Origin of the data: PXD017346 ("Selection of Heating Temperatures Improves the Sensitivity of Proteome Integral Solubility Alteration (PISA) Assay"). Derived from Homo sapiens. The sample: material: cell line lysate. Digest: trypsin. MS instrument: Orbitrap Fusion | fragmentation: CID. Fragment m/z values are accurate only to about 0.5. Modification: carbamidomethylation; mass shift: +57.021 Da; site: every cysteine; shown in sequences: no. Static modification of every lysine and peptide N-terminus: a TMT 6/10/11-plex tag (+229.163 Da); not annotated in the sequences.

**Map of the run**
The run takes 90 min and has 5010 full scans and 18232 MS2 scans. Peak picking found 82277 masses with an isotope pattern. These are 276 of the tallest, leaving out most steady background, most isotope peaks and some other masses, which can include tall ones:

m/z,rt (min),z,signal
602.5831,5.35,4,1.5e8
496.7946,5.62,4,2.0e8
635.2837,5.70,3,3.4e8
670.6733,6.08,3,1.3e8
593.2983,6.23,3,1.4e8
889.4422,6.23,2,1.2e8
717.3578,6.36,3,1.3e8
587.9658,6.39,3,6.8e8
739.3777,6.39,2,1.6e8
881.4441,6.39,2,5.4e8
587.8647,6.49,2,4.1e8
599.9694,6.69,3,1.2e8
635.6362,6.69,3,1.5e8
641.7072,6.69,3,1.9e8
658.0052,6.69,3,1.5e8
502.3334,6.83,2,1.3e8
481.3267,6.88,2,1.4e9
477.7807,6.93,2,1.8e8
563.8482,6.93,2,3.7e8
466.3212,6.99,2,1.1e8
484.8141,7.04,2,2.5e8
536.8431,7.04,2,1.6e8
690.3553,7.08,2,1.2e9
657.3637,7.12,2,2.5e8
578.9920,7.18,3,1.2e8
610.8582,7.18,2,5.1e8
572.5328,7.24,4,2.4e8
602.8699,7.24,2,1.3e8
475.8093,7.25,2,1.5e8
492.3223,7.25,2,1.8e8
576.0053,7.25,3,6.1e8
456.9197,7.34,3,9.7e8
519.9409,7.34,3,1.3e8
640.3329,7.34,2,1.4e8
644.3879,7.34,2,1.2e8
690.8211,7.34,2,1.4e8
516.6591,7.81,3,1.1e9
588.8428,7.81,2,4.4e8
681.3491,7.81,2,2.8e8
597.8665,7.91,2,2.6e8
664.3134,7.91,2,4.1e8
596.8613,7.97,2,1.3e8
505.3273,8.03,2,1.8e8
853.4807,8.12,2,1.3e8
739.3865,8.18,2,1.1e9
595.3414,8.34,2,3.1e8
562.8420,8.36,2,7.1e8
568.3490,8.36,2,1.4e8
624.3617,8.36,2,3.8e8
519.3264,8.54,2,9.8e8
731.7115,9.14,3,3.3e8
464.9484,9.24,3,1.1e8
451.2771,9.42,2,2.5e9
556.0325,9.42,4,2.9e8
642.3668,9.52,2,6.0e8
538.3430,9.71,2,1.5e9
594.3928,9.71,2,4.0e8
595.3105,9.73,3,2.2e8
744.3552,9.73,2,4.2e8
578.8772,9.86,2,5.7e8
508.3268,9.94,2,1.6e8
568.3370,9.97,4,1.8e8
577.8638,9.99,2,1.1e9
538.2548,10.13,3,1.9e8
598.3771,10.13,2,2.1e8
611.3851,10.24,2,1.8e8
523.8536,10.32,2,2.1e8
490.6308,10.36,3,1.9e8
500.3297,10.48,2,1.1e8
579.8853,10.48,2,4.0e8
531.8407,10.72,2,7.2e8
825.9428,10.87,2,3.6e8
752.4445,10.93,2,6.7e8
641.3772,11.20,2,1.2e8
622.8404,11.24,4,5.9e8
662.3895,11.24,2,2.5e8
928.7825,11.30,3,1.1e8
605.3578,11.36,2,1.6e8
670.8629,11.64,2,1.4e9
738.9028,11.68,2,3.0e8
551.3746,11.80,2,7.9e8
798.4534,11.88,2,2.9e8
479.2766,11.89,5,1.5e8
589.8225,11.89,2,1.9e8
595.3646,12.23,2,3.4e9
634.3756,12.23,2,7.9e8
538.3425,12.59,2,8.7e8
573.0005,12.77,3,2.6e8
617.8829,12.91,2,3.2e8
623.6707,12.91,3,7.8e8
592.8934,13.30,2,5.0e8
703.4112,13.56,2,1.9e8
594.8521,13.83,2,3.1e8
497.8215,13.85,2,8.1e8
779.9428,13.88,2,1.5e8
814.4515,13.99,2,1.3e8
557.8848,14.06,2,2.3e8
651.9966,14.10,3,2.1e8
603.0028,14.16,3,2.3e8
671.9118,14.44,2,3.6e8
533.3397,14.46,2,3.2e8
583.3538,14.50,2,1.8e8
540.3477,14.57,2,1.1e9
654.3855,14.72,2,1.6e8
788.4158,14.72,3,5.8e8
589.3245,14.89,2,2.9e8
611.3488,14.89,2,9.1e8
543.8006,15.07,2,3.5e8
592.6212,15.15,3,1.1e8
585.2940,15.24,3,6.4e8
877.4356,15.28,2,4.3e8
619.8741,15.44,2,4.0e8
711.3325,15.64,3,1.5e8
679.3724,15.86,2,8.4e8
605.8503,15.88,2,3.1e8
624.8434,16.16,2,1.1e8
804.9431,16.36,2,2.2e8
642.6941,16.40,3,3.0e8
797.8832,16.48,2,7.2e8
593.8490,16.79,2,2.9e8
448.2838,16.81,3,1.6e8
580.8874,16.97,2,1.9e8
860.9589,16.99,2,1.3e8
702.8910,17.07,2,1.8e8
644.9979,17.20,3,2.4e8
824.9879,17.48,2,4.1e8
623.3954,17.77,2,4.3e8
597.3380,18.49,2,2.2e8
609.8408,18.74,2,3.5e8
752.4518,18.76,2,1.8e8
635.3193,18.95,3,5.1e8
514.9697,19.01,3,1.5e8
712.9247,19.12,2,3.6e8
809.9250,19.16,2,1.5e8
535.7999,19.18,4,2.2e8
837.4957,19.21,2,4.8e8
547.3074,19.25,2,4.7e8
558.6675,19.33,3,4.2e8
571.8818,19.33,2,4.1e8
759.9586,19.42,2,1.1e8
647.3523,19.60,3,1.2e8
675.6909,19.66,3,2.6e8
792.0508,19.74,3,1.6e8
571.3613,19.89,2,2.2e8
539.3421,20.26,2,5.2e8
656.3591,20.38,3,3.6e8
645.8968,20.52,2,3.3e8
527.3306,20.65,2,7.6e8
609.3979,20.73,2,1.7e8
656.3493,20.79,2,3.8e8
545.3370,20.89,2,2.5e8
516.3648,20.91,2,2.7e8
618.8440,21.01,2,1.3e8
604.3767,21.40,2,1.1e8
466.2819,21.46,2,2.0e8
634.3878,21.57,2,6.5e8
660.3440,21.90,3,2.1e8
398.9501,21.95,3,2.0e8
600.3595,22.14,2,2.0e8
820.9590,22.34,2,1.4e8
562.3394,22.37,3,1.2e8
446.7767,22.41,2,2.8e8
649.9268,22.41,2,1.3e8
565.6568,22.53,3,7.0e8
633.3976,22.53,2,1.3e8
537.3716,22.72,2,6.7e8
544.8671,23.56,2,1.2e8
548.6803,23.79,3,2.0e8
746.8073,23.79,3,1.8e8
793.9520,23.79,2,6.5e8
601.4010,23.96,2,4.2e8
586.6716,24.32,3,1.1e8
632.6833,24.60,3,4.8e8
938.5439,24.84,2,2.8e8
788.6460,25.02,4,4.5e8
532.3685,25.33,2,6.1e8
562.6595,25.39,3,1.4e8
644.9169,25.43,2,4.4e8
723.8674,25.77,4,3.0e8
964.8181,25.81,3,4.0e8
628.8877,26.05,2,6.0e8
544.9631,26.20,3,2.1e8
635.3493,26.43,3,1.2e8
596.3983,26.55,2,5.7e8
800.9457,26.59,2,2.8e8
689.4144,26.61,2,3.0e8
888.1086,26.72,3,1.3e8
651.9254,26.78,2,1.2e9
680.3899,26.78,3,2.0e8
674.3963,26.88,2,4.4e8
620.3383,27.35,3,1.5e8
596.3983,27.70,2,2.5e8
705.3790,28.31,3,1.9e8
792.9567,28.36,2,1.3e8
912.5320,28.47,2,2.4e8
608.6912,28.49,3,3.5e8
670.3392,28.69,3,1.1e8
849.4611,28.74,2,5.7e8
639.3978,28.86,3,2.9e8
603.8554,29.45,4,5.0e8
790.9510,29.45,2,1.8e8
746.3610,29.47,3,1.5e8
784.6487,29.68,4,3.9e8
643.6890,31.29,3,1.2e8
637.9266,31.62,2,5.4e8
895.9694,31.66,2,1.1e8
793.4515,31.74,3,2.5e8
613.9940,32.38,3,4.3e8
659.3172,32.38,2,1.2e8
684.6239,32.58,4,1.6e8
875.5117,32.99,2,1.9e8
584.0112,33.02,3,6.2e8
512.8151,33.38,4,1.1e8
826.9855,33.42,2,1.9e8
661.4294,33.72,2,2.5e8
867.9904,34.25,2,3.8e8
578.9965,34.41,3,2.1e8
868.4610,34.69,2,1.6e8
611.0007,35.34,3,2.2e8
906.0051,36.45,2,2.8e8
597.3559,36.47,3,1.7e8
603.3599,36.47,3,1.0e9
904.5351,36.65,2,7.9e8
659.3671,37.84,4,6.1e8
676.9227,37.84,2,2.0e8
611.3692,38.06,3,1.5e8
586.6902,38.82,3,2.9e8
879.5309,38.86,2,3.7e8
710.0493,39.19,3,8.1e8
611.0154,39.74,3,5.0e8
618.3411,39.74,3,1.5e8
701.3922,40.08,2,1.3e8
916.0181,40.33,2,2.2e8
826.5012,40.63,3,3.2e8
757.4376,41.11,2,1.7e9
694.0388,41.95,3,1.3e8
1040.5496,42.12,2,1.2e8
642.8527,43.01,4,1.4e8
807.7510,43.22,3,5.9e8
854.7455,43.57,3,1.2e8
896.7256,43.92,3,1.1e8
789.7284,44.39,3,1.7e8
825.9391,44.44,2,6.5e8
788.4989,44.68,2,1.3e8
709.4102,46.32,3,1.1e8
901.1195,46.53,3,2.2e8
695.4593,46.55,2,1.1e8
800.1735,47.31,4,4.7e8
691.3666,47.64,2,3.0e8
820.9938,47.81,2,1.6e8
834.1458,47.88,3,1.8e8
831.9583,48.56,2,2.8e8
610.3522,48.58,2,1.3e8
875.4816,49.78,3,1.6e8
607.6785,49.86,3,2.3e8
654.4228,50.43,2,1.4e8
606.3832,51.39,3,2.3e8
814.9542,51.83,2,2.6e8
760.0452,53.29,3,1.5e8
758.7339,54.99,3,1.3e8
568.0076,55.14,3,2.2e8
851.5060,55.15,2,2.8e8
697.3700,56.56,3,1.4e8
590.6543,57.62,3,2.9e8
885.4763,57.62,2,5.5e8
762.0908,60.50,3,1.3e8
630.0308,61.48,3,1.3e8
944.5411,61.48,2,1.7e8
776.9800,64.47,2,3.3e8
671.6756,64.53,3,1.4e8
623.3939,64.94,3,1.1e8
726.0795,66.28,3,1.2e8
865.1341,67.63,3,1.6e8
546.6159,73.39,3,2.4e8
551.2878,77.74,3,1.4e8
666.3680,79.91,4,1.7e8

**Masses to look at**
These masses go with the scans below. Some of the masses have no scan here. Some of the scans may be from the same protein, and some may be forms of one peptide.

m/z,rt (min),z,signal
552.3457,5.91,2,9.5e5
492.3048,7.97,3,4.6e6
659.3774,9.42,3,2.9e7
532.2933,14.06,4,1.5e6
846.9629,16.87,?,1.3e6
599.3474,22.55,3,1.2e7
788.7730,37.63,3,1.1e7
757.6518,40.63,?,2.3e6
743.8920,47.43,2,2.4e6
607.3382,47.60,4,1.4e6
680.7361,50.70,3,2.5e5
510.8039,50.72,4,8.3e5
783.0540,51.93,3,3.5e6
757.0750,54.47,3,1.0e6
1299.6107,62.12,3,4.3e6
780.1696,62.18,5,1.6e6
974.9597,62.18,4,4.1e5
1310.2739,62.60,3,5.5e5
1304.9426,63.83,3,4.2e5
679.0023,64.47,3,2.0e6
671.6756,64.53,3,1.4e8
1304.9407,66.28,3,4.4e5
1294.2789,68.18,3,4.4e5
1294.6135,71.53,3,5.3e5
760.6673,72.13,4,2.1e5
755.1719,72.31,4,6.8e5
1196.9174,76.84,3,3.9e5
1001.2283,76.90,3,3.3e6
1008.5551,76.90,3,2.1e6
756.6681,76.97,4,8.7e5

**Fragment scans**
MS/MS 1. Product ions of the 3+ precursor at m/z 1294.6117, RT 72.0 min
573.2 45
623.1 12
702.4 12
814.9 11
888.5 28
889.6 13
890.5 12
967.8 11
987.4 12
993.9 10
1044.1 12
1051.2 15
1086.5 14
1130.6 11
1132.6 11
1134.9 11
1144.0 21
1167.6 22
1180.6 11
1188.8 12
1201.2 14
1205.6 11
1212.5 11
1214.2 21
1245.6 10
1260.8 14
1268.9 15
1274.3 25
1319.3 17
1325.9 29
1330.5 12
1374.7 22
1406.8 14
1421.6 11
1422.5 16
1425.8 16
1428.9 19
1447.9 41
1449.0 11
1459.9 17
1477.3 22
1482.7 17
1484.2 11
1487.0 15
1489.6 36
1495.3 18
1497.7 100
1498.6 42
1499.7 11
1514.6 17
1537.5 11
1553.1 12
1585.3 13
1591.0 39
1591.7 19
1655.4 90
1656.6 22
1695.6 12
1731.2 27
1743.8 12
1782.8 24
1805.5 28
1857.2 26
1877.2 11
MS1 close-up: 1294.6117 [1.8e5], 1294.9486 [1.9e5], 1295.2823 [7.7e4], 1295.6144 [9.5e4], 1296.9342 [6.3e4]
First choice: HAQGGTWYGVDINN(deam)EDIADNFEAFVWEPAMVR
Assignment confidence: tentative
Could also be: HAQGGTWYGVDINNEDIADN(deam)FEAFVWEPAMVR, doubtful; HAQGGTWYGVDIN(deam)NEDIADNFEAFVWEPAMVR, doubtful
From: T-complex protein 1 subunit eta (CCT7, Q99832), if the peptide is right
Marked peaks, assuming the first: 573.2 [y5], 623.1 [b4], 702.4 [y6], 814.9 [b13++], 888.5 [y7], 889.6 [y7 isotope], 987.4 [y8], 1051.2 [b17++], 1086.5 [b18++], 1130.6 [b8], 1134.9 [b19-H2O++], 1144.0 [b19++], 1201.2 [b20++], 1205.6 [y10], 1374.7 [b23++], 1447.9 [b24++], 1497.7 [b25++], 1514.6 [b12], 1591.0 [b26++], 1655.4 [b27++], 1743.8 [b14]

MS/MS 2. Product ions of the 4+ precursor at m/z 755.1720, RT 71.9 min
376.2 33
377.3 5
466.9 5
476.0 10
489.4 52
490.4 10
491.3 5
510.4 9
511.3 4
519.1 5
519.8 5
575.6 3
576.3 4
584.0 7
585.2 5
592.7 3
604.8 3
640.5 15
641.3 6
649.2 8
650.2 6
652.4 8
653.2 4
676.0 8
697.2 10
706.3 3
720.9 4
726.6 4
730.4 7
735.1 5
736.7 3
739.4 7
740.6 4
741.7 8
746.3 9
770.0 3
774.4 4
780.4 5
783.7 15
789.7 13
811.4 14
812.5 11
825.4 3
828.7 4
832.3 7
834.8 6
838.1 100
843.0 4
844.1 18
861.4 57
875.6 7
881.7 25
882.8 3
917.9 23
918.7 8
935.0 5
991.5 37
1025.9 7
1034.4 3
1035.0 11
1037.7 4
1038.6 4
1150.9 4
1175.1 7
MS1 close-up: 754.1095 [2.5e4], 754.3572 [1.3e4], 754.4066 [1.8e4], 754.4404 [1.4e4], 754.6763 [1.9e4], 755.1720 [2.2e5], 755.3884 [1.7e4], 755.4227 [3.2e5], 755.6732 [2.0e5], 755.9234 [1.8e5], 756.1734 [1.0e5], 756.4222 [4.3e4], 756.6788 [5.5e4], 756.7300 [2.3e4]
First choice: LQLLNPEIEAEQILM(ox)SPNSYIK
Assignment confidence: confident
Could also be: none in contention
From: Nuclear pore membrane glycoprotein 210 (NUP210, Q8TEM1)
Marked peaks: 376.2 [y1], 377.3 [y1 isotope], 476.0 [y6++], 489.4 [y2], 490.4 [y2 isotope], 640.5 [b9++ or y9-H2O++], 649.2 [y9++], 652.4 [y3], 676.0 [b10++], 739.4 [y4], 770.0 [y11++], 811.4 [b5], 861.4 [b13++], 917.9 [b14++], 991.5 [y15++ or b15++], 1035.0 [b16++]

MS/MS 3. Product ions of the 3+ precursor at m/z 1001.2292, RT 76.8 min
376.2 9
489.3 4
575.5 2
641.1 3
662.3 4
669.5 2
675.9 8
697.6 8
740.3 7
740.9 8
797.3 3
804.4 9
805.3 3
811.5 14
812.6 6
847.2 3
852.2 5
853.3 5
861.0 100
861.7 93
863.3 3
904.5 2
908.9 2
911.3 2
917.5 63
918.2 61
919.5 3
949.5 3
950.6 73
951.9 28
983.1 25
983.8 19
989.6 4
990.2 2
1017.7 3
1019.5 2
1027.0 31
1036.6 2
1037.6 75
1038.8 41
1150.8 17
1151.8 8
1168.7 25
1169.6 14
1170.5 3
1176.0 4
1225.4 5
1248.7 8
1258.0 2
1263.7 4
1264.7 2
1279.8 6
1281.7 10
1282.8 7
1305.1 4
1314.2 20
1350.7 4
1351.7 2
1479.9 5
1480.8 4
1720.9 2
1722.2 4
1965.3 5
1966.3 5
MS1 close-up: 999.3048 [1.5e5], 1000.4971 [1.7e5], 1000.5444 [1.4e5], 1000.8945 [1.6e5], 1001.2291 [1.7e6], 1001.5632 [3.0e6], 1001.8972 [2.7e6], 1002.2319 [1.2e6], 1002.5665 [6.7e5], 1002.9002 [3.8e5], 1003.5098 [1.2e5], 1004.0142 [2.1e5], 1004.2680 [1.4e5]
Relative to scan 2, the neutral mass is about 15.99 Da lighter. The peaks in common include scan 2's b5, b10++, b13++, b14++, y1 and y2. Shifted by that mass, divided by the ion's charge: scan 2's b16++ to 1027.0.
First choice: LQLLNPEIEAEQILMSPNSYIK
Assignment confidence: confident
Could also be: none in contention
From: Nuclear pore membrane glycoprotein 210 (NUP210, Q8TEM1)
Marked peaks: 376.2 [y1], 489.3 [y2], 675.9 [b10++], 697.6 [b4], 804.4 [b12++], 811.5 [b5], 812.6 [b5 isotope], 852.2 [b13-H2O++], 861.0 [b13++], 917.5 [b14++], 950.6 [y6], 983.1 [y15++ or b15++], 1017.7 [b16-H2O++], 1027.0 [b16++], 1037.6 [y7 or b7], 1150.8 [b8], 1151.8 [b8 isotope], 1168.7 [y8], 1169.6 [y8 isotope], 1263.7 [y9-H2O], 1279.8 [b9], 1281.7 [y9], 1282.8 [y9 isotope], 1314.2 [b21++], 1350.7 [b10], 1351.7 [b10 isotope], 1479.9 [b11], 1480.8 [b11 isotope], 1720.9 [b13]

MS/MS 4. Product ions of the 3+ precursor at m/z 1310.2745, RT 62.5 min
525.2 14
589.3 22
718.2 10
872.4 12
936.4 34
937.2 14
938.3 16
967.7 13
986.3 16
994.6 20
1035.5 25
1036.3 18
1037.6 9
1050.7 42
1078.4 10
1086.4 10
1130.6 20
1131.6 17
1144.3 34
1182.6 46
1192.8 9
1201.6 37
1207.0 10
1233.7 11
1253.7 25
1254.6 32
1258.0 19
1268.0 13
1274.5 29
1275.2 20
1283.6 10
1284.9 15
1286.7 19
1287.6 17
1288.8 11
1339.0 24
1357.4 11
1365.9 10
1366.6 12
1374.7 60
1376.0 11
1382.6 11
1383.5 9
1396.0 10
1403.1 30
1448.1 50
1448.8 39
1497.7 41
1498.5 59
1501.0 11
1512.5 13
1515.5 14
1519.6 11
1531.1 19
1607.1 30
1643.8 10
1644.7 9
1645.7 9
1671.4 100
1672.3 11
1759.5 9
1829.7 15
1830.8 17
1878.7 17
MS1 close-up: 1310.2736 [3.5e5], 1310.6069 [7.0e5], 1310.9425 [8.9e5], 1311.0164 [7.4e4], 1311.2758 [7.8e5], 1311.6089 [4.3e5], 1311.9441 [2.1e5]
First choice: HAQGGTWYGVDINNEDIADNFEAFVW(diox)EPAM(ox)VR
Assignment confidence: tentative
Could also be: none in contention
From: T-complex protein 1 subunit eta (CCT7, Q99832), if the peptide is right
Marked peaks: 589.3 [y5], 718.2 [y6], 936.4 [y7], 1035.5 [y8], 1050.7 [b17++], 1086.4 [b18++], 1130.6 [b8], 1131.6 [b8 isotope], 1182.6 [y9], 1253.7 [y10], 1274.5 [b21++], 1286.7 [b10], 1287.6 [b10 isotope], 1339.0 [b22++], 1382.6 [y11], 1383.5 [y11 isotope], 1448.1 [b24++], 1497.7 [b25++ or b12-NH3], 1643.8 [y13], 1644.7 [y13 isotope], 1829.7 [y15], 1830.8 [y15 isotope]

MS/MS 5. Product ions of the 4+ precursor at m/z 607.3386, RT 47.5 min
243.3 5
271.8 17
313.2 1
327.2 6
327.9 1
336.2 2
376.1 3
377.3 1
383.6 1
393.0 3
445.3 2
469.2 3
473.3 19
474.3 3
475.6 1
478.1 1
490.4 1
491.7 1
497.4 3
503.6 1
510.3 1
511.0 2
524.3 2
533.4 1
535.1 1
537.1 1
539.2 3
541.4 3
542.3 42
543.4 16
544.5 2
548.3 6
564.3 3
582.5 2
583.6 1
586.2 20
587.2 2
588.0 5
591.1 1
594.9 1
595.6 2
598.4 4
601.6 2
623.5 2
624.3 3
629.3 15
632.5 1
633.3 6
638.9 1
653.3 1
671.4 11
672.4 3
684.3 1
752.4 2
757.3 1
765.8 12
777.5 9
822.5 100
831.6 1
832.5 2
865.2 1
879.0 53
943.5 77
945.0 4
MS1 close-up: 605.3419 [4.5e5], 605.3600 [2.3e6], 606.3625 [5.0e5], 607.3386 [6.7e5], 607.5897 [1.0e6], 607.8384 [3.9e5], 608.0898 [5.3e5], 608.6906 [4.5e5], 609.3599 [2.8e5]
First choice: EMLFEGGPRPWILEPS(-h2o)K
Assignment confidence: fairly confident
Could also be: none in contention
From: Nuclear pore membrane glycoprotein 210 (NUP210, Q8TEM1)
Marked peaks: 271.8 [y3++], 336.2 [y4++], 376.1 [y1], 393.0 [y5++], 524.3 [y3-H2O], 542.3 [y3], 543.4 [y3 isotope], 671.4 [y4], 765.8 [b11++ or y12-H2O++]

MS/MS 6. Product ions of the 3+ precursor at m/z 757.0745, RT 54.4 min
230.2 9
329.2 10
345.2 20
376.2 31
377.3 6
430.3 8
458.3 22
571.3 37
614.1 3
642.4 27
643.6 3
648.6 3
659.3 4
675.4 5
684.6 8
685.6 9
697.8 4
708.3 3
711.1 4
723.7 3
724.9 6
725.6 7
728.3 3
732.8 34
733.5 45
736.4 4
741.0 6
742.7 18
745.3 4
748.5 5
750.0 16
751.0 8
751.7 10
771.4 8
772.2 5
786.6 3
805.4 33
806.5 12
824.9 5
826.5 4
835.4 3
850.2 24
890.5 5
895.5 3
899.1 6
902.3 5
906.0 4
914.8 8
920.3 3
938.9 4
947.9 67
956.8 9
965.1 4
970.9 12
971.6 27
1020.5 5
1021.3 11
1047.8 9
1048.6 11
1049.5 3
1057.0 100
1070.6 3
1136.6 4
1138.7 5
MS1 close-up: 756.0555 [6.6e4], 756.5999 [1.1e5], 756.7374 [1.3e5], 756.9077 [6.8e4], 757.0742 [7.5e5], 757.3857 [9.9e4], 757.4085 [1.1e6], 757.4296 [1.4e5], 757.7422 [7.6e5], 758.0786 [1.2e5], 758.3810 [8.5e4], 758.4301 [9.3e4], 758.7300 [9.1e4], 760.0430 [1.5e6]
First choice: unassigned

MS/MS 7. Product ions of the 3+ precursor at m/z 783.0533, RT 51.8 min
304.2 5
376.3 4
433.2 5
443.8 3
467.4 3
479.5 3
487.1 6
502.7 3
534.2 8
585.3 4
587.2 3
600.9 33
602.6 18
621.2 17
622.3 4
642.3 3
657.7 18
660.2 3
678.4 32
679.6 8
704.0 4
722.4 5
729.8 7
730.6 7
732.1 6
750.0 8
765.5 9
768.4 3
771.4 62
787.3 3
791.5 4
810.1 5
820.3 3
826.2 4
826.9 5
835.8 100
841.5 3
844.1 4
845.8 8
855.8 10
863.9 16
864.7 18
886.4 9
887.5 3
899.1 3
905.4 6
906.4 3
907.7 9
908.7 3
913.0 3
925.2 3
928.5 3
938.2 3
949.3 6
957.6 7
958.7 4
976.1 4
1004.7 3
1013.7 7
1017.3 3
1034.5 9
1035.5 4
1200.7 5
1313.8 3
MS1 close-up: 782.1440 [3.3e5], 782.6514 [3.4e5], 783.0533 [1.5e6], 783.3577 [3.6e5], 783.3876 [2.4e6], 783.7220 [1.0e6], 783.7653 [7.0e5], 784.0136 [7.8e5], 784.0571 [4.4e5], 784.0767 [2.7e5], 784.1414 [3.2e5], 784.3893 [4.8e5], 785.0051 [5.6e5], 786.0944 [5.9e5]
First choice: DEIAEVANEIENLGSTEER
Assignment confidence: confident
Could also be: none in contention
From: Cytohesin-1 (CYTH1, Q15438)
Marked peaks: 304.2 [y2], 433.2 [y3], 534.2 [y4], 587.2 [b3], 600.9 [b9++], 621.2 [y5], 622.3 [y5 isotope], 657.7 [b10++], 678.4 [y6], 679.6 [y6 isotope], 787.3 [b5], 835.8 [b13++], 845.8 [y15++], 863.9 [b14++], 886.4 [b6], 905.4 [y8], 906.4 [y8 isotope], 907.7 [b15++], 1034.5 [y9], 1035.5 [y9 isotope], 1200.7 [b9], 1313.8 [b10]

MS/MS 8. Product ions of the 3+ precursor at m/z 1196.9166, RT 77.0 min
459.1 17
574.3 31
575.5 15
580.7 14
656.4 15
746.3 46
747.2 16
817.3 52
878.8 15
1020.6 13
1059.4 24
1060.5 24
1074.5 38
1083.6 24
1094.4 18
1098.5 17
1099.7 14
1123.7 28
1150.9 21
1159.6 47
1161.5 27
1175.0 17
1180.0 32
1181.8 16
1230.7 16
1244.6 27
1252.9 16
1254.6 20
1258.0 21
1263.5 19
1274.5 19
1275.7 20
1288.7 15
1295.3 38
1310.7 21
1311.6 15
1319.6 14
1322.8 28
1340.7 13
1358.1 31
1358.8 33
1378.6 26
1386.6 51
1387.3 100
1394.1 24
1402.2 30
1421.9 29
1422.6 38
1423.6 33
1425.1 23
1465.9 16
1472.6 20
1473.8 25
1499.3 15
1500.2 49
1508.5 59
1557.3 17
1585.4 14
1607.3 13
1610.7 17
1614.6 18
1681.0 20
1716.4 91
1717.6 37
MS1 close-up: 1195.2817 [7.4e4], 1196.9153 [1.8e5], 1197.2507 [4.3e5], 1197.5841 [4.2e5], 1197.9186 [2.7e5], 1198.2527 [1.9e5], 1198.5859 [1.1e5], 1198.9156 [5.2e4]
First choice: TQDQDENVALEACEFWLTLAEQPICK with a sodium ion in place of a proton (+21.982 Da); the site is not settled
Assignment confidence: tentative
Could also be: none in contention
From: Transportin-1 (TNPO1, Q92973), if the peptide is right
Marked peaks: 459.1 [b2], 574.3 [b3], 746.3 [y4], 747.2 [y4 isotope], 817.3 [b5], 1059.4 [y15++], 1074.5 [b16-H2O++], 1083.6 [b16++], 1123.7 [y16++], 1159.6 [b8], 1180.0 [y17++], 1181.8 [b18-H2O++], 1230.7 [b9], 1310.7 [y9], 1311.6 [y9 isotope], 1358.1 [b21++], 1386.6 [y21++], 1422.6 [b22++], 1472.6 [b11], 1499.3 [y23-H2O++], 1508.5 [y23++], 1607.3 [b25++]

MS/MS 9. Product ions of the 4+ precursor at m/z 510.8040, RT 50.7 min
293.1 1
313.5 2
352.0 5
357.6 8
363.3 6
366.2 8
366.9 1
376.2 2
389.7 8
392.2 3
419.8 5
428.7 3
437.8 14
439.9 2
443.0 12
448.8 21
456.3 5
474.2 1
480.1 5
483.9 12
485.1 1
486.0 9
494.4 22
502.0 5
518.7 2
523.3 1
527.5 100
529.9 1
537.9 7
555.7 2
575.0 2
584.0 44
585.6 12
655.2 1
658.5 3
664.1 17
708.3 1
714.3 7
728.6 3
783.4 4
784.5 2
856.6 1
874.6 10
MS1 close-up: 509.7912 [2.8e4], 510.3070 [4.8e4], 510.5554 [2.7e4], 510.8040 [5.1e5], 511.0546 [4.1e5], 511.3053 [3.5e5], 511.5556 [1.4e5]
First choice: LIEECISQIVLHK
Assignment confidence: confident
Could also be: none in contention
From: Protein diaphanous homolog 1 (DIAPH1, O60610)
Marked peaks: 352.0 [y7+++], 363.3 [y4++], 389.7 [y8+++], 419.8 [y5++], 437.8 [b5++], 443.0 [y9+++], 456.3 [b2], 483.9 [y6++], 494.4 [b6++], 527.5 [y7++], 537.9 [b7++], 584.0 [y8++], 585.6 [b3], 658.5 [b9++], 664.1 [y9++], 714.3 [b4], 728.6 [y10++], 874.6 [b5]

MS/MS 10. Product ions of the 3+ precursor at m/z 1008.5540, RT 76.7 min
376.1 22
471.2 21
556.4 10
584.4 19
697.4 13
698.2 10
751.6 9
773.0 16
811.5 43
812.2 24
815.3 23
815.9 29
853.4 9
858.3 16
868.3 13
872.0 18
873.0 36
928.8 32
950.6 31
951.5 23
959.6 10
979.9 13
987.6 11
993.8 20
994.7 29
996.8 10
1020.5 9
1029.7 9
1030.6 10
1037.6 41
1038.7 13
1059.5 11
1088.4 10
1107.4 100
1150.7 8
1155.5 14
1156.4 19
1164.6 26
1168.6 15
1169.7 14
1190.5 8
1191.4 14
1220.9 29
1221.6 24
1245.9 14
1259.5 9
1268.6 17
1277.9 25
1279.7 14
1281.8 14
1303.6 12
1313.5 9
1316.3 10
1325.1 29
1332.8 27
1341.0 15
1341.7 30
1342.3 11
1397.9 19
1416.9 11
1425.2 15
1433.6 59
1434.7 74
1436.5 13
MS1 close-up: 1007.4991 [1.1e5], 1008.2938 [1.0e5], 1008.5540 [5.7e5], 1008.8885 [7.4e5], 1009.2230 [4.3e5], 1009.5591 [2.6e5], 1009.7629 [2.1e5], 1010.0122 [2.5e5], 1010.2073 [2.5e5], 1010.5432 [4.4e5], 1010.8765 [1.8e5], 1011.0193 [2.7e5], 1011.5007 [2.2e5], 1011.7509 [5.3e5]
First choice: unassigned

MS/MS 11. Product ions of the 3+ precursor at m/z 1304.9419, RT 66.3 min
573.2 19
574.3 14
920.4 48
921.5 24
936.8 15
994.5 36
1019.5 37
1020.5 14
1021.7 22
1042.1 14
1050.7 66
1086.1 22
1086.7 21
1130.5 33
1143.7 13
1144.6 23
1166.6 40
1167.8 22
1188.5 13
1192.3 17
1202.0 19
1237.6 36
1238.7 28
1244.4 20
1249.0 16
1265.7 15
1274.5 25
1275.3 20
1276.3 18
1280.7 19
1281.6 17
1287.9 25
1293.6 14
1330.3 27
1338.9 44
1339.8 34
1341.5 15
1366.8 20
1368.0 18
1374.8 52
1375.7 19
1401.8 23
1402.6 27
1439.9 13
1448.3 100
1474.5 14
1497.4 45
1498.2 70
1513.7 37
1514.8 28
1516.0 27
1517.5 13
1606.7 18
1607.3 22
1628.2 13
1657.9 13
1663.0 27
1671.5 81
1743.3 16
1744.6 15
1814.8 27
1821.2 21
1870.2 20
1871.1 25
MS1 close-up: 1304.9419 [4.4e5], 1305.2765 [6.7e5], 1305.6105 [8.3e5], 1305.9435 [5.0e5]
First choice: HAQGGTWYGVDINNEDIADNFEAFVW(diox)EPAMVR
Assignment confidence: fairly confident
Could also be: none in contention
From: T-complex protein 1 subunit eta (CCT7, Q99832)
Marked peaks: 573.2 [y5], 920.4 [y7], 921.5 [y7 isotope], 1019.5 [y8], 1020.5 [y8 isotope], 1021.7 [y17++], 1050.7 [b17++], 1086.1 [b18++ or y18++], 1130.5 [b8], 1143.7 [b19++], 1166.6 [y9], 1167.8 [y9 isotope], 1237.6 [y10], 1238.7 [y10 isotope], 1274.5 [b21++], 1338.9 [b22++], 1401.8 [b11], 1497.4 [b25++], 1513.7 [y12], 1606.7 [b26++], 1870.2 [b31++]

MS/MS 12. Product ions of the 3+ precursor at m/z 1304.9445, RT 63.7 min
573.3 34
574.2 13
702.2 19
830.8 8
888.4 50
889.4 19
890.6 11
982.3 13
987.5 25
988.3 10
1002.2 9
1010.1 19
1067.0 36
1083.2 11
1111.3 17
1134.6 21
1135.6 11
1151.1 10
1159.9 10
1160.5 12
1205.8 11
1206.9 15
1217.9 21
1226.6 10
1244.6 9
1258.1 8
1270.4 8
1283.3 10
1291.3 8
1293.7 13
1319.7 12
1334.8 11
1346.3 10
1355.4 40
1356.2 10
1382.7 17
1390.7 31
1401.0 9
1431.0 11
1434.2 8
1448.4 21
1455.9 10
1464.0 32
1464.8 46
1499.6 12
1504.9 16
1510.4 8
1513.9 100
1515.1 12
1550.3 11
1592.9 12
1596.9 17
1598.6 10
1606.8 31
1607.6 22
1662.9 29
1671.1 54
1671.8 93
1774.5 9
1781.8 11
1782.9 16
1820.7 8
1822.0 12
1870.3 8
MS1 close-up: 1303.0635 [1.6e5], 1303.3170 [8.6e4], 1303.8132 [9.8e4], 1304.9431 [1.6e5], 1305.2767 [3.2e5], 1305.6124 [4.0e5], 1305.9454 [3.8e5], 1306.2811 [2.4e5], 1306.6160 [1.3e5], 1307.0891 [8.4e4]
First choice: HAQGGTW(diox)YGVDINNEDIADNFEAFVWEPAMVR
Assignment confidence: doubtful
Could also be: none in contention
From: T-complex protein 1 subunit eta (CCT7, Q99832), if the peptide is right
Marked peaks: 573.3 [y5], 574.2 [y5 isotope], 830.8 [b13++], 888.4 [y7], 889.4 [y7 isotope], 987.5 [y8], 988.3 [y8 isotope], 1010.1 [b16++], 1134.6 [y9], 1135.6 [y9 isotope], 1159.9 [b19++], 1464.0 [b24++], 1671.1 [b27++], 1781.8 [y15], 1820.7 [b30++], 1870.3 [b31++]

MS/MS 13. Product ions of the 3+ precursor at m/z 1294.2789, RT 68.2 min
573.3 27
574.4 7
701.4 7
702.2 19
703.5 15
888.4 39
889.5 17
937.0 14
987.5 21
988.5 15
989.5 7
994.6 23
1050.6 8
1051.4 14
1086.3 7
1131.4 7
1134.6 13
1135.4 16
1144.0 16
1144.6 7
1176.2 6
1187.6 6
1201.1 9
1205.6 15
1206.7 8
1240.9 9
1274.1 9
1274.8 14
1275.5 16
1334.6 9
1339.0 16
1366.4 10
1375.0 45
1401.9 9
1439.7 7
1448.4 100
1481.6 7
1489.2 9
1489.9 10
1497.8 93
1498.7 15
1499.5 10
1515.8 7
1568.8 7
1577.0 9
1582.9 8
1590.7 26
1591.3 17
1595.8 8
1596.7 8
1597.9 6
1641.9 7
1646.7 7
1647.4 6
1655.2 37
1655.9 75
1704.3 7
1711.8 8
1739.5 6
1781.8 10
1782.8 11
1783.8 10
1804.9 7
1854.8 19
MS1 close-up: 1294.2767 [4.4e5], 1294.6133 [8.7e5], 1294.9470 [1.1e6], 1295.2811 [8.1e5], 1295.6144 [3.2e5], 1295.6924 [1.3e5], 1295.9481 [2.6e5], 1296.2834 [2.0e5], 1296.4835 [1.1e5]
Compared with scan 11, the neutral mass is about 31.99 Da lighter. The peaks in common include that scan's b17++, b19++, b21++ and y5. Shifted by that mass, divided by the ion's charge: that scan's b26++ to 1590.7, y7 to 888.4, y8 to 987.5, y9 to 1134.6, y10 to 1205.6.
First choice: HAQGGTWYGVDINNEDIADNFEAFVWEPAMVR
Assignment confidence: fairly confident
Could also be: none in contention
From: T-complex protein 1 subunit eta (CCT7, Q99832)
Marked peaks: 573.3 [y5], 574.4 [y5 isotope], 701.4 [b11++], 702.2 [y6], 888.4 [y7], 889.5 [y7 isotope], 987.5 [y8], 988.5 [y8 isotope], 1050.6 [b17++], 1086.3 [b18++], 1134.6 [y9], 1144.0 [b19++], 1205.6 [y10], 1206.7 [y10 isotope], 1240.9 [y21++], 1274.1 [b21++], 1334.6 [y11], 1481.6 [y12], 1590.7 [b26++], 1595.8 [y13], 1596.7 [y13 isotope], 1655.2 [b27++], 1781.8 [y15], 1782.8 [y15 isotope], 1854.8 [b15-NH3]

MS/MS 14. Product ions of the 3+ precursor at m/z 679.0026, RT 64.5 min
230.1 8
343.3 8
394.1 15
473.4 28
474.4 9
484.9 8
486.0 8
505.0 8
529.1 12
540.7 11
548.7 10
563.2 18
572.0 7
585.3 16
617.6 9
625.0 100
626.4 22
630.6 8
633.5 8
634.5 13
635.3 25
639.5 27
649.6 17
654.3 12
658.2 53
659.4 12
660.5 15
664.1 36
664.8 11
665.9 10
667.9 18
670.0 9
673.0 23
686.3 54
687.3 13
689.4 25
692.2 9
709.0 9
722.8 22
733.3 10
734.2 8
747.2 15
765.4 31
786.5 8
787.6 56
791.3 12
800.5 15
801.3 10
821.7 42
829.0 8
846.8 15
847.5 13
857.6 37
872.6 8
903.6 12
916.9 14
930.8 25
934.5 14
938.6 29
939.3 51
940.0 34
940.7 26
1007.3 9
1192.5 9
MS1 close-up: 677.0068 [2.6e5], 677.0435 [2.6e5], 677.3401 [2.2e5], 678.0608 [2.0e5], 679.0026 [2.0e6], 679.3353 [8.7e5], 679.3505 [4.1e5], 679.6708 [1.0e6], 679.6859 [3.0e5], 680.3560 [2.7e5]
First choice: LSVEEFFMDLHNFR + a sodium ion in place of a proton (+21.982 Da) (site open)
Assignment confidence: fairly confident
Could also be: none in contention
From: Protein diaphanous homolog 1 (DIAPH1, O60610)
Marked peaks: 343.3 [b1], 529.1 [b3], 625.0 [y9++], 658.2 [b4], 659.4 [b4 isotope], 673.0 [p-H2O+++], 686.3 [y5], 687.3 [y5 isotope], 689.4 [y10++], 722.8 [b10-H2O++], 787.6 [b5], 791.3 [b11-H2O++], 800.5 [b11++], 846.8 [y13++], 857.6 [b12++], 930.8 [b13++], 934.5 [b6]

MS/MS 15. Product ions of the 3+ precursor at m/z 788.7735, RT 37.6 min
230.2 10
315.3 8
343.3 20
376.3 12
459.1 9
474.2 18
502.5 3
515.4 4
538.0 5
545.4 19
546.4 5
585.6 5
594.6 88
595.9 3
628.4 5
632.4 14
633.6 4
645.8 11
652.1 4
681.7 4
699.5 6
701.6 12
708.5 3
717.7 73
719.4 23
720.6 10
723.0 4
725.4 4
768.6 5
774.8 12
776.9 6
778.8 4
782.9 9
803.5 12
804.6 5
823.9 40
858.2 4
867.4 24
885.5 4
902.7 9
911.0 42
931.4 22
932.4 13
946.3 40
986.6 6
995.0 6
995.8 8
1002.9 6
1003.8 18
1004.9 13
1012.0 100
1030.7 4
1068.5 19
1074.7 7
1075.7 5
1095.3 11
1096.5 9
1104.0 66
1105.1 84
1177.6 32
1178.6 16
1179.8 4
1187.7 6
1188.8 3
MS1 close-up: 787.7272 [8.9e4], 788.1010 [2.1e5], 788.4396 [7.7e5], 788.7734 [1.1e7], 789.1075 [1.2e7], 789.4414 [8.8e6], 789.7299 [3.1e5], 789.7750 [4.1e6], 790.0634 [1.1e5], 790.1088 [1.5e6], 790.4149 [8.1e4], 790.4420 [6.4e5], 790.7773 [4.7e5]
First choice: IMASSPDMDLATVSALRK
Assignment confidence: confident
Could also be: none in contention
From: Pyrroline-5-carboxylate reductase 1, mitochondrial (PYCR1, P32322)
Marked peaks: 315.3 [a1], 343.3 [b1], 376.3 [y1], 474.2 [b2], 502.5 [y7++], 515.4 [y2-NH3], 538.0 [y8++], 545.4 [b3], 546.4 [b3 isotope], 594.6 [y9++], 628.4 [y3-NH3], 632.4 [b4], 645.8 [b10++], 652.1 [y10++], 699.5 [y4-NH3], 708.5 [y11-H2O++], 717.7 [y11++], 719.4 [b5], 723.0 [b12-H2O++], 774.8 [y12++], 782.9 [p-H2O+++], 803.5 [y5], 804.6 [y5 isotope], 823.9 [y13++], 867.4 [y14++], 885.5 [y6-NH3], 902.7 [y6], 911.0 [y15++], 931.4 [b7], 932.4 [b7 isotope], 946.3 [y16++], 995.0 [b17++], 1003.8 [y7], 1004.9 [y7 isotope], 1012.0 [y17++], 1074.7 [y8], 1075.7 [y8 isotope], 1177.6 [b9], 1178.6 [b9 isotope], 1187.7 [y9], 1188.8 [y9 isotope]

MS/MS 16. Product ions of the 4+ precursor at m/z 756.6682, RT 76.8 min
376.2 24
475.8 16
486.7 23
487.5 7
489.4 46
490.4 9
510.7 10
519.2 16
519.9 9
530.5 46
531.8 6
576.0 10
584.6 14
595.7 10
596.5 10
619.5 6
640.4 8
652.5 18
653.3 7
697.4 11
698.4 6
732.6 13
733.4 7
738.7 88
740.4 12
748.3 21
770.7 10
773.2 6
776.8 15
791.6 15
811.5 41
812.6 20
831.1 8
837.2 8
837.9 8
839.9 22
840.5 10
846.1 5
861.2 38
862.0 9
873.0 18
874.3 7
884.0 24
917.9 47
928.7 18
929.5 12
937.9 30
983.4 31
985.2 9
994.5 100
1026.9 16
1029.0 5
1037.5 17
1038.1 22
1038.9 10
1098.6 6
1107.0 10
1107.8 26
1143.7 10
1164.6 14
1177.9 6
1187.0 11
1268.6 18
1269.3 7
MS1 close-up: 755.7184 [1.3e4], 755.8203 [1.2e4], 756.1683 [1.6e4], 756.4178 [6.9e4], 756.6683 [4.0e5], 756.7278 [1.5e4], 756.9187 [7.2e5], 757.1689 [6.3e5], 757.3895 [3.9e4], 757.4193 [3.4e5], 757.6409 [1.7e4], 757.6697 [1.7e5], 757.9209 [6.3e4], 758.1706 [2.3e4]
First choice: unknown

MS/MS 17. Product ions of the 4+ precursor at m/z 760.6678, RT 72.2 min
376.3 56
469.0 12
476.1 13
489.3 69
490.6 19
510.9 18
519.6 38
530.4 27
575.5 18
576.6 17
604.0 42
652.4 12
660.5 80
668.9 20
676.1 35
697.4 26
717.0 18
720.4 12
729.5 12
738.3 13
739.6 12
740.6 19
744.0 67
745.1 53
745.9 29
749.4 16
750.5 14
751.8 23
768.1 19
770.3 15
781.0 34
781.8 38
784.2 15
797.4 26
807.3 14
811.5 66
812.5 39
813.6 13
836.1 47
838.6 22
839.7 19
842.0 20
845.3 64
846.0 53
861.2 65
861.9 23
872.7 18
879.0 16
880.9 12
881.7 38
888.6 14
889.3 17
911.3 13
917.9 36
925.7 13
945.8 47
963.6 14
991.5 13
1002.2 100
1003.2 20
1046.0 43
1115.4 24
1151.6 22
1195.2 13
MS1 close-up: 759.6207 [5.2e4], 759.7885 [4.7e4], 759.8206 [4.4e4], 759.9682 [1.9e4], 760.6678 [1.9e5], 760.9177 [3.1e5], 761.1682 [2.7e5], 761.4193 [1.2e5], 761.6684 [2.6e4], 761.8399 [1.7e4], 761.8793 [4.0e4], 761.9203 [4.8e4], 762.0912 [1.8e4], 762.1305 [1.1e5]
First choice: no peptide assigned

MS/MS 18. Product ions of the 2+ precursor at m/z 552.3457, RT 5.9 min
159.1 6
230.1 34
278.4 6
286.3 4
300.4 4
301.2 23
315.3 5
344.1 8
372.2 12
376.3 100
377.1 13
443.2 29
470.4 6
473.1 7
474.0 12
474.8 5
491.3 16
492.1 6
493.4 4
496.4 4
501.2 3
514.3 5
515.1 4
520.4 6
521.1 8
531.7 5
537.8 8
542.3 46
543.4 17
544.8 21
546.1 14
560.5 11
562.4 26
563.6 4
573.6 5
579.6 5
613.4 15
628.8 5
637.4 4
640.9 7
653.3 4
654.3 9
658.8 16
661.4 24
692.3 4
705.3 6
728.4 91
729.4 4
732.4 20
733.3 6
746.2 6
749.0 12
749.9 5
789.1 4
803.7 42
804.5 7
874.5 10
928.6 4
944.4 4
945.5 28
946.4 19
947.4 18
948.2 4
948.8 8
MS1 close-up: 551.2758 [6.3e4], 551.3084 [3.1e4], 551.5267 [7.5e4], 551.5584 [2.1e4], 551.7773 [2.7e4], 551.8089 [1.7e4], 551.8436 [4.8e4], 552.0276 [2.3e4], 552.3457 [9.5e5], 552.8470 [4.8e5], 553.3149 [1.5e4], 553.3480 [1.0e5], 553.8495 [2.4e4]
First choice: AAAVADK
Assignment confidence: confident
Could also be: none in contention
From: Transcriptional adapter 3 (TADA3, O75528) (or a close relative)
Marked peaks: 301.2 [b1], 372.2 [b2], 376.3 [y1], 377.1 [y1 isotope], 443.2 [b3], 491.3 [y2], 492.1 [y2 isotope], 514.3 [a4], 542.3 [b4], 562.4 [y3], 613.4 [b5], 661.4 [y4], 728.4 [b6], 729.4 [b6 isotope], 732.4 [y5], 733.3 [y5 isotope], 803.7 [y6], 804.5 [y6 isotope]

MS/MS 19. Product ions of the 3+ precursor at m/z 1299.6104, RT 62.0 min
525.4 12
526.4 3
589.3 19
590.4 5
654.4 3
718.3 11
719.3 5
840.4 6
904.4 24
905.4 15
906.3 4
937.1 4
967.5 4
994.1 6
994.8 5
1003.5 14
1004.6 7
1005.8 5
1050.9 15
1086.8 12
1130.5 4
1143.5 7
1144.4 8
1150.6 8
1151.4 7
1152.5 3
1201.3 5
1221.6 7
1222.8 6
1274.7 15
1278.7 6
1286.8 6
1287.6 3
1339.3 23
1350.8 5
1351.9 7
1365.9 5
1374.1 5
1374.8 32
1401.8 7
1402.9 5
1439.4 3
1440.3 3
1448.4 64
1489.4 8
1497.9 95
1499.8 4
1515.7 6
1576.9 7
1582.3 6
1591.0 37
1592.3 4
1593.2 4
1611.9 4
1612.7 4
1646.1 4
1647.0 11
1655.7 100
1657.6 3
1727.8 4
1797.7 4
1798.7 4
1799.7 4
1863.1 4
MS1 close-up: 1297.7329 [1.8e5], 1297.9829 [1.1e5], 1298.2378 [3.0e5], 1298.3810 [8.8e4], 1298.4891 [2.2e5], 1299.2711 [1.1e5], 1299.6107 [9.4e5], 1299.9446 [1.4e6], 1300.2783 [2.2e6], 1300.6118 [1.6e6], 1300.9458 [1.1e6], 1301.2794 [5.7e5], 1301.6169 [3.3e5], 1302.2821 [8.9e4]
Against scan 13, this peptide measures about 15.99 Da heavier. Recurring here: that scan's b17++ and b19++. Shifted by that mass: that scan's y5 to 589.3, y6 to 718.3, y7 to 904.4, y8 to 1003.5, y9 to 1150.6.
First choice: HAQGGTWYGVDINNEDIADNFEAFVWEPAM(ox)VR
Assignment confidence: fairly confident
Could also be: none in contention
From: T-complex protein 1 subunit eta (CCT7, Q99832)
Marked peaks: 589.3 [y5], 590.4 [y5 isotope], 718.3 [y6], 719.3 [y6 isotope], 904.4 [y7], 905.4 [y7 isotope], 967.5 [b7], 994.1 [b16++], 1003.5 [y8], 1004.6 [y8 isotope], 1050.9 [b17++], 1130.5 [b8], 1143.5 [b19++], 1150.6 [y9], 1221.6 [y10], 1286.8 [b10], 1287.6 [b10 isotope], 1350.8 [y11], 1374.1 [b23++], 1401.8 [b11], 1402.9 [b11 isotope], 1797.7 [y15], 1798.7 [y15 isotope]

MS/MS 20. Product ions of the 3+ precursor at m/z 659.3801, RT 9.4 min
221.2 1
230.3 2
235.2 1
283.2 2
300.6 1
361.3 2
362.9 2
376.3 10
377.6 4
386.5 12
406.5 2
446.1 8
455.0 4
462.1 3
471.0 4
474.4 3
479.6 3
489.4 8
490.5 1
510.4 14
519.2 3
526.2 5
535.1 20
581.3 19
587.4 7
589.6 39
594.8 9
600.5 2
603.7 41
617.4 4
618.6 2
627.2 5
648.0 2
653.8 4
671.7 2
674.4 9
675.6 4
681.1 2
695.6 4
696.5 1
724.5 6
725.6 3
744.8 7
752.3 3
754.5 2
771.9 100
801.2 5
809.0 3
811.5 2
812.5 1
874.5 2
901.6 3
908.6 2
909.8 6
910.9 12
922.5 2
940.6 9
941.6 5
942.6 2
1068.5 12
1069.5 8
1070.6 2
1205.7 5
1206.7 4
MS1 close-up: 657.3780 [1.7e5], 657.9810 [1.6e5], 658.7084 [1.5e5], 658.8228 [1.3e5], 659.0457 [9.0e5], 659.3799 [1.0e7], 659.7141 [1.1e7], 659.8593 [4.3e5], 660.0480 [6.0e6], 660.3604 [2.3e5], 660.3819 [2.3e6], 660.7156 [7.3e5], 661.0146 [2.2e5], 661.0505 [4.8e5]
First choice: MLLHSEQHPGQLK
Assignment confidence: confident
Could also be: none in contention
From: Pyrroline-5-carboxylate reductase 1, mitochondrial (PYCR1, P32322)
Marked peaks: 361.3 [b1], 362.9 [b4++], 376.3 [y1], 386.5 [y5++], 455.0 [y6++], 471.0 [b6++], 474.4 [b2], 489.4 [y2], 490.5 [y2 isotope], 535.1 [b7++], 587.4 [b3], 594.8 [b8-H2O++ or b8-NH3++], 603.7 [b8++], 617.4 [y3], 618.6 [y3 isotope], 674.4 [y4], 675.6 [y4 isotope], 695.6 [y10++], 724.5 [b4], 725.6 [b4 isotope], 801.2 [b12++], 811.5 [b5], 812.5 [b5 isotope], 908.6 [y6], 940.6 [b6], 941.6 [b6 isotope], 1068.5 [b7], 1069.5 [b7 isotope], 1205.7 [b8], 1206.7 [b8 isotope]

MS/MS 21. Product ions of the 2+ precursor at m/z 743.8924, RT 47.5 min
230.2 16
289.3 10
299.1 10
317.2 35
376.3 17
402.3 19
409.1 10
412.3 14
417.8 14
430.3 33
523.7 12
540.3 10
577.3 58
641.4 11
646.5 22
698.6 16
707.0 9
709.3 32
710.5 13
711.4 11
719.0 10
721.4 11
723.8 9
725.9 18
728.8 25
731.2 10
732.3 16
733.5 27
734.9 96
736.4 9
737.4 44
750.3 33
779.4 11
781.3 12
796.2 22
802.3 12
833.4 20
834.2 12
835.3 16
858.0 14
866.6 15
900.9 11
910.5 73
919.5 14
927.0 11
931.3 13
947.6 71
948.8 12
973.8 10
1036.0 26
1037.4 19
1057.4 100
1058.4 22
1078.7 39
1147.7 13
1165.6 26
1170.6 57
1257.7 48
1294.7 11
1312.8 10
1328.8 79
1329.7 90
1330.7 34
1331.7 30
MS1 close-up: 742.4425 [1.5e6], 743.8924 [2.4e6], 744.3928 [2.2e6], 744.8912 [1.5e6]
First choice: SIFCPLMSFR
Assignment confidence: confident
Could also be: none in contention
From: WD repeat-containing protein 13 (WDR13, Q9H1Z4)
Marked peaks: 289.3 [a1], 317.2 [b1], 402.3 [a2], 409.1 [y3], 412.3 [b2-H2O], 430.3 [b2], 540.3 [y4], 577.3 [b3], 734.9 [p-H2O++], 737.4 [b4], 750.3 [y6], 910.5 [y7], 919.5 [a6], 947.6 [b6], 1057.4 [y8], 1058.4 [y8 isotope], 1078.7 [b7], 1165.6 [b8], 1170.6 [y9], 1294.7 [b9-H2O], 1312.8 [b9]

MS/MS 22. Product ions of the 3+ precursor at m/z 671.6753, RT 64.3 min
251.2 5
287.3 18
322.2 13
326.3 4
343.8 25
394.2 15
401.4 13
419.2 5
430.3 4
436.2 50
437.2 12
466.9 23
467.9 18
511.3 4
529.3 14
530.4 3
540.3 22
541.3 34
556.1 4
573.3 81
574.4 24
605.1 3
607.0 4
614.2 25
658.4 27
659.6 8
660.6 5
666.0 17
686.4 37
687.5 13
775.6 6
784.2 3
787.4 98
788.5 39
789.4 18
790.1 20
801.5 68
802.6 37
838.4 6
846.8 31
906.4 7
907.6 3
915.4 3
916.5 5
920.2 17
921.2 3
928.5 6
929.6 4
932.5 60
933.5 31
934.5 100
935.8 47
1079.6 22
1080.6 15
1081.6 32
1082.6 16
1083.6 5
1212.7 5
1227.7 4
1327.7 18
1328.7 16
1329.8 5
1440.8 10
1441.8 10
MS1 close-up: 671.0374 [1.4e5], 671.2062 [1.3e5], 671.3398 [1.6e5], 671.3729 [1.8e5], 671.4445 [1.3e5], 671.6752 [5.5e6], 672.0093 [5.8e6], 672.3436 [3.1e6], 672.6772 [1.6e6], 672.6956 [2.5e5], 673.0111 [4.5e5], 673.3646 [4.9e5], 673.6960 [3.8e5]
Compared with scan 14, this peptide measures about 21.98 Da lighter. Recurring here: that scan's b3, b4, b5, b6 and y5. Moved by the same mass, divided by the ion's charge: scan 14's b12++ to 846.8, b13++ to 920.2, y9++ to 614.2.
First choice: LSVEEFFMDLHNFR
Assignment confidence: confident
Could also be: none in contention
From: Protein diaphanous homolog 1 (DIAPH1, O60610)
Marked peaks: 287.3 [y4++], 322.2 [y2], 343.8 [y5++], 401.4 [y6++], 419.2 [y3-NH3], 430.3 [b2], 436.2 [y3], 437.2 [y3 isotope], 466.9 [y7++], 511.3 [b3-H2O], 529.3 [b3], 530.4 [b3 isotope], 540.3 [y8++], 541.3 [b7++], 573.3 [y4], 574.4 [y4 isotope], 607.0 [b8++], 614.2 [y9++], 658.4 [b4], 659.6 [b4 isotope], 666.0 [p-H2O+++], 686.4 [y5], 687.5 [y5 isotope], 787.4 [b5], 788.5 [b5 isotope], 801.5 [y6], 802.6 [y6 isotope], 846.8 [b12++], 915.4 [y7-NH3], 916.5 [b6-H2O], 920.2 [b13++], 932.5 [y7], 933.5 [y7 isotope], 934.5 [b6], 1079.6 [y8], 1080.6 [y8 isotope], 1081.6 [b7], 1082.6 [b7 isotope], 1212.7 [b8], 1327.7 [b9], 1328.7 [b9 isotope], 1440.8 [b10], 1441.8 [b10 isotope]

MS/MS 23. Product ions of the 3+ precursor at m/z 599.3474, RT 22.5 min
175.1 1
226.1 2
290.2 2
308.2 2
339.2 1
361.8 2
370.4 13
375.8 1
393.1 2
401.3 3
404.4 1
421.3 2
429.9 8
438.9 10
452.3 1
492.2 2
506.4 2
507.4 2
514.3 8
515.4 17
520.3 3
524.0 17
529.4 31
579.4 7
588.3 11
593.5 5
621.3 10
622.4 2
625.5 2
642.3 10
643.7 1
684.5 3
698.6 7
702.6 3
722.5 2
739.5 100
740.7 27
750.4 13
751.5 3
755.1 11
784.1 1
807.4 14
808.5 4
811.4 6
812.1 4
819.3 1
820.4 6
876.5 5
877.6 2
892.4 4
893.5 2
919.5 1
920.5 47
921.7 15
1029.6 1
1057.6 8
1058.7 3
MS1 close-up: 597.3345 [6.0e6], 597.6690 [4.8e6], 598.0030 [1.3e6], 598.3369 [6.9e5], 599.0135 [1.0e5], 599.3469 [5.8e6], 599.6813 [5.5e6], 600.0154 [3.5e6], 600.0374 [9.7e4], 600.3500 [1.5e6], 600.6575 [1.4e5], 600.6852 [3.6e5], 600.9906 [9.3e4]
First choice: YVEEGLHPQIIIR
Assignment confidence: confident
Could also be: none in contention
From: T-complex protein 1 subunit eta (CCT7, Q99832)
Marked peaks: 370.4 [y6++], 401.3 [y3], 438.9 [y7++], 492.2 [b2], 514.3 [y4], 515.4 [y9-NH3++], 520.3 [b7-H2O++], 524.0 [y9++], 529.4 [b7++], 579.4 [y10-H2O++], 588.3 [y10++], 621.3 [b3], 622.4 [b3 isotope], 642.3 [y5 or b9++], 698.6 [b10++], 702.6 [y12++], 739.5 [y6], 740.7 [y6 isotope], 750.4 [b4], 751.5 [b4 isotope], 755.1 [b11++], 807.4 [b5], 808.5 [b5 isotope], 811.4 [b12++], 876.5 [y7], 877.6 [y7 isotope], 920.5 [b6], 921.7 [b6 isotope], 1057.6 [b7], 1058.7 [b7 isotope]

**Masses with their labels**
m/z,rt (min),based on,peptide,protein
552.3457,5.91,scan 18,AAAVADK,TADA3 (or a close relative)
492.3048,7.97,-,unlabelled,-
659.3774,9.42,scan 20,MLLHSEQHPGQLK,PYCR1
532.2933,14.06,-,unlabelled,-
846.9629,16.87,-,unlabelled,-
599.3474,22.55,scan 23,YVEEGLHPQIIIR,CCT7
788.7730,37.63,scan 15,IMASSPDMDLATVSALRK,PYCR1
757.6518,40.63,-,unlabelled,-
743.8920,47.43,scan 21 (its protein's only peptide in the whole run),SIFCPLMSFR,WDR13 (rests on one peptide)
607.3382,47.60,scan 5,EMLFEGGPRPWILEPS(-h2o)K,NUP210
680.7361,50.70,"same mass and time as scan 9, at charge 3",LIEECISQIVLHK,DIAPH1
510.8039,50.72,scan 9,LIEECISQIVLHK,DIAPH1
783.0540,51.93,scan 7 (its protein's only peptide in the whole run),DEIAEVANEIENLGSTEER,CYTH1 (rests on one peptide)
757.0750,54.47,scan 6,unlabelled,-
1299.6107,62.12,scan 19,HAQGGTWYGVDINNEDIADNFEAFVWEPAM(ox)VR,CCT7
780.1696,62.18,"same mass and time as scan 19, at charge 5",HAQGGTWYGVDINNEDIADNFEAFVWEPAM(ox)VR,CCT7
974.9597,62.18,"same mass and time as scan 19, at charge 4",HAQGGTWYGVDINNEDIADNFEAFVWEPAM(ox)VR,CCT7
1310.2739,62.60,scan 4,HAQGGTWYGVDINNEDIADNFEAFVW(diox)EPAM(ox)VR (only a guess),"CCT7, if the peptide is right"
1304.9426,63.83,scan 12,HAQGGTW(diox)YGVDINNEDIADNFEAFVWEPAMVR (only a guess),"CCT7, if the peptide is right"
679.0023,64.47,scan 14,"LSVEEFFMDLHNFR, carrying a sodium ion in place of a proton (+21.982 Da) at an undetermined site",DIAPH1
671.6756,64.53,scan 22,LSVEEFFMDLHNFR,DIAPH1
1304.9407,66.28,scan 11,HAQGGTWYGVDINNEDIADNFEAFVW(diox)EPAMVR,CCT7
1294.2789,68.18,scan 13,HAQGGTWYGVDINNEDIADNFEAFVWEPAMVR,CCT7
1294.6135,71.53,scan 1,HAQGGTWYGVDINN(deam)EDIADNFEAFVWEPAMVR (only a guess),"CCT7, if the peptide is right"
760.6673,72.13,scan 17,unlabelled,-
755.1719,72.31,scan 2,LQLLNPEIEAEQILM(ox)SPNSYIK,NUP210
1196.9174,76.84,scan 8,"TQDQDENVALEACEFWLTLAEQPICK and a sodium ion in place of a proton (+21.982 Da), position not fixed by the fragments (only a guess)","TNPO1, if the peptide is right"
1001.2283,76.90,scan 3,LQLLNPEIEAEQILMSPNSYIK,NUP210
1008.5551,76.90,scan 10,unlabelled,-
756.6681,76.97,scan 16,unlabelled,-

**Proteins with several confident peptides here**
- Scans 2, 3 and 5: 2 peptides of Nuclear pore membrane glycoprotein 210 (NUP210, Q8TEM1). These scans cover residues 661-677 and 1286-1307 of its 1887 residues.
- Scans 9, 14 and 22: 2 peptides of Protein diaphanous homolog 1 (DIAPH1, O60610). These scans cover residues 433-445 and 1129-1142 of its 1272 residues.
- Scans 11, 13, 19 and 23: 2 peptides of T-complex protein 1 subunit eta (CCT7, Q99832). These scans cover residues 111-123 and 468-499 of its 543 residues. Scans 1, 4 and 12 may belong here too.
- Scans 15 and 20: 2 peptides of Pyrroline-5-carboxylate reductase 1, mitochondrial (PYCR1, P32322). These scans cover residues 30-47 and 216-228 of its 319 residues.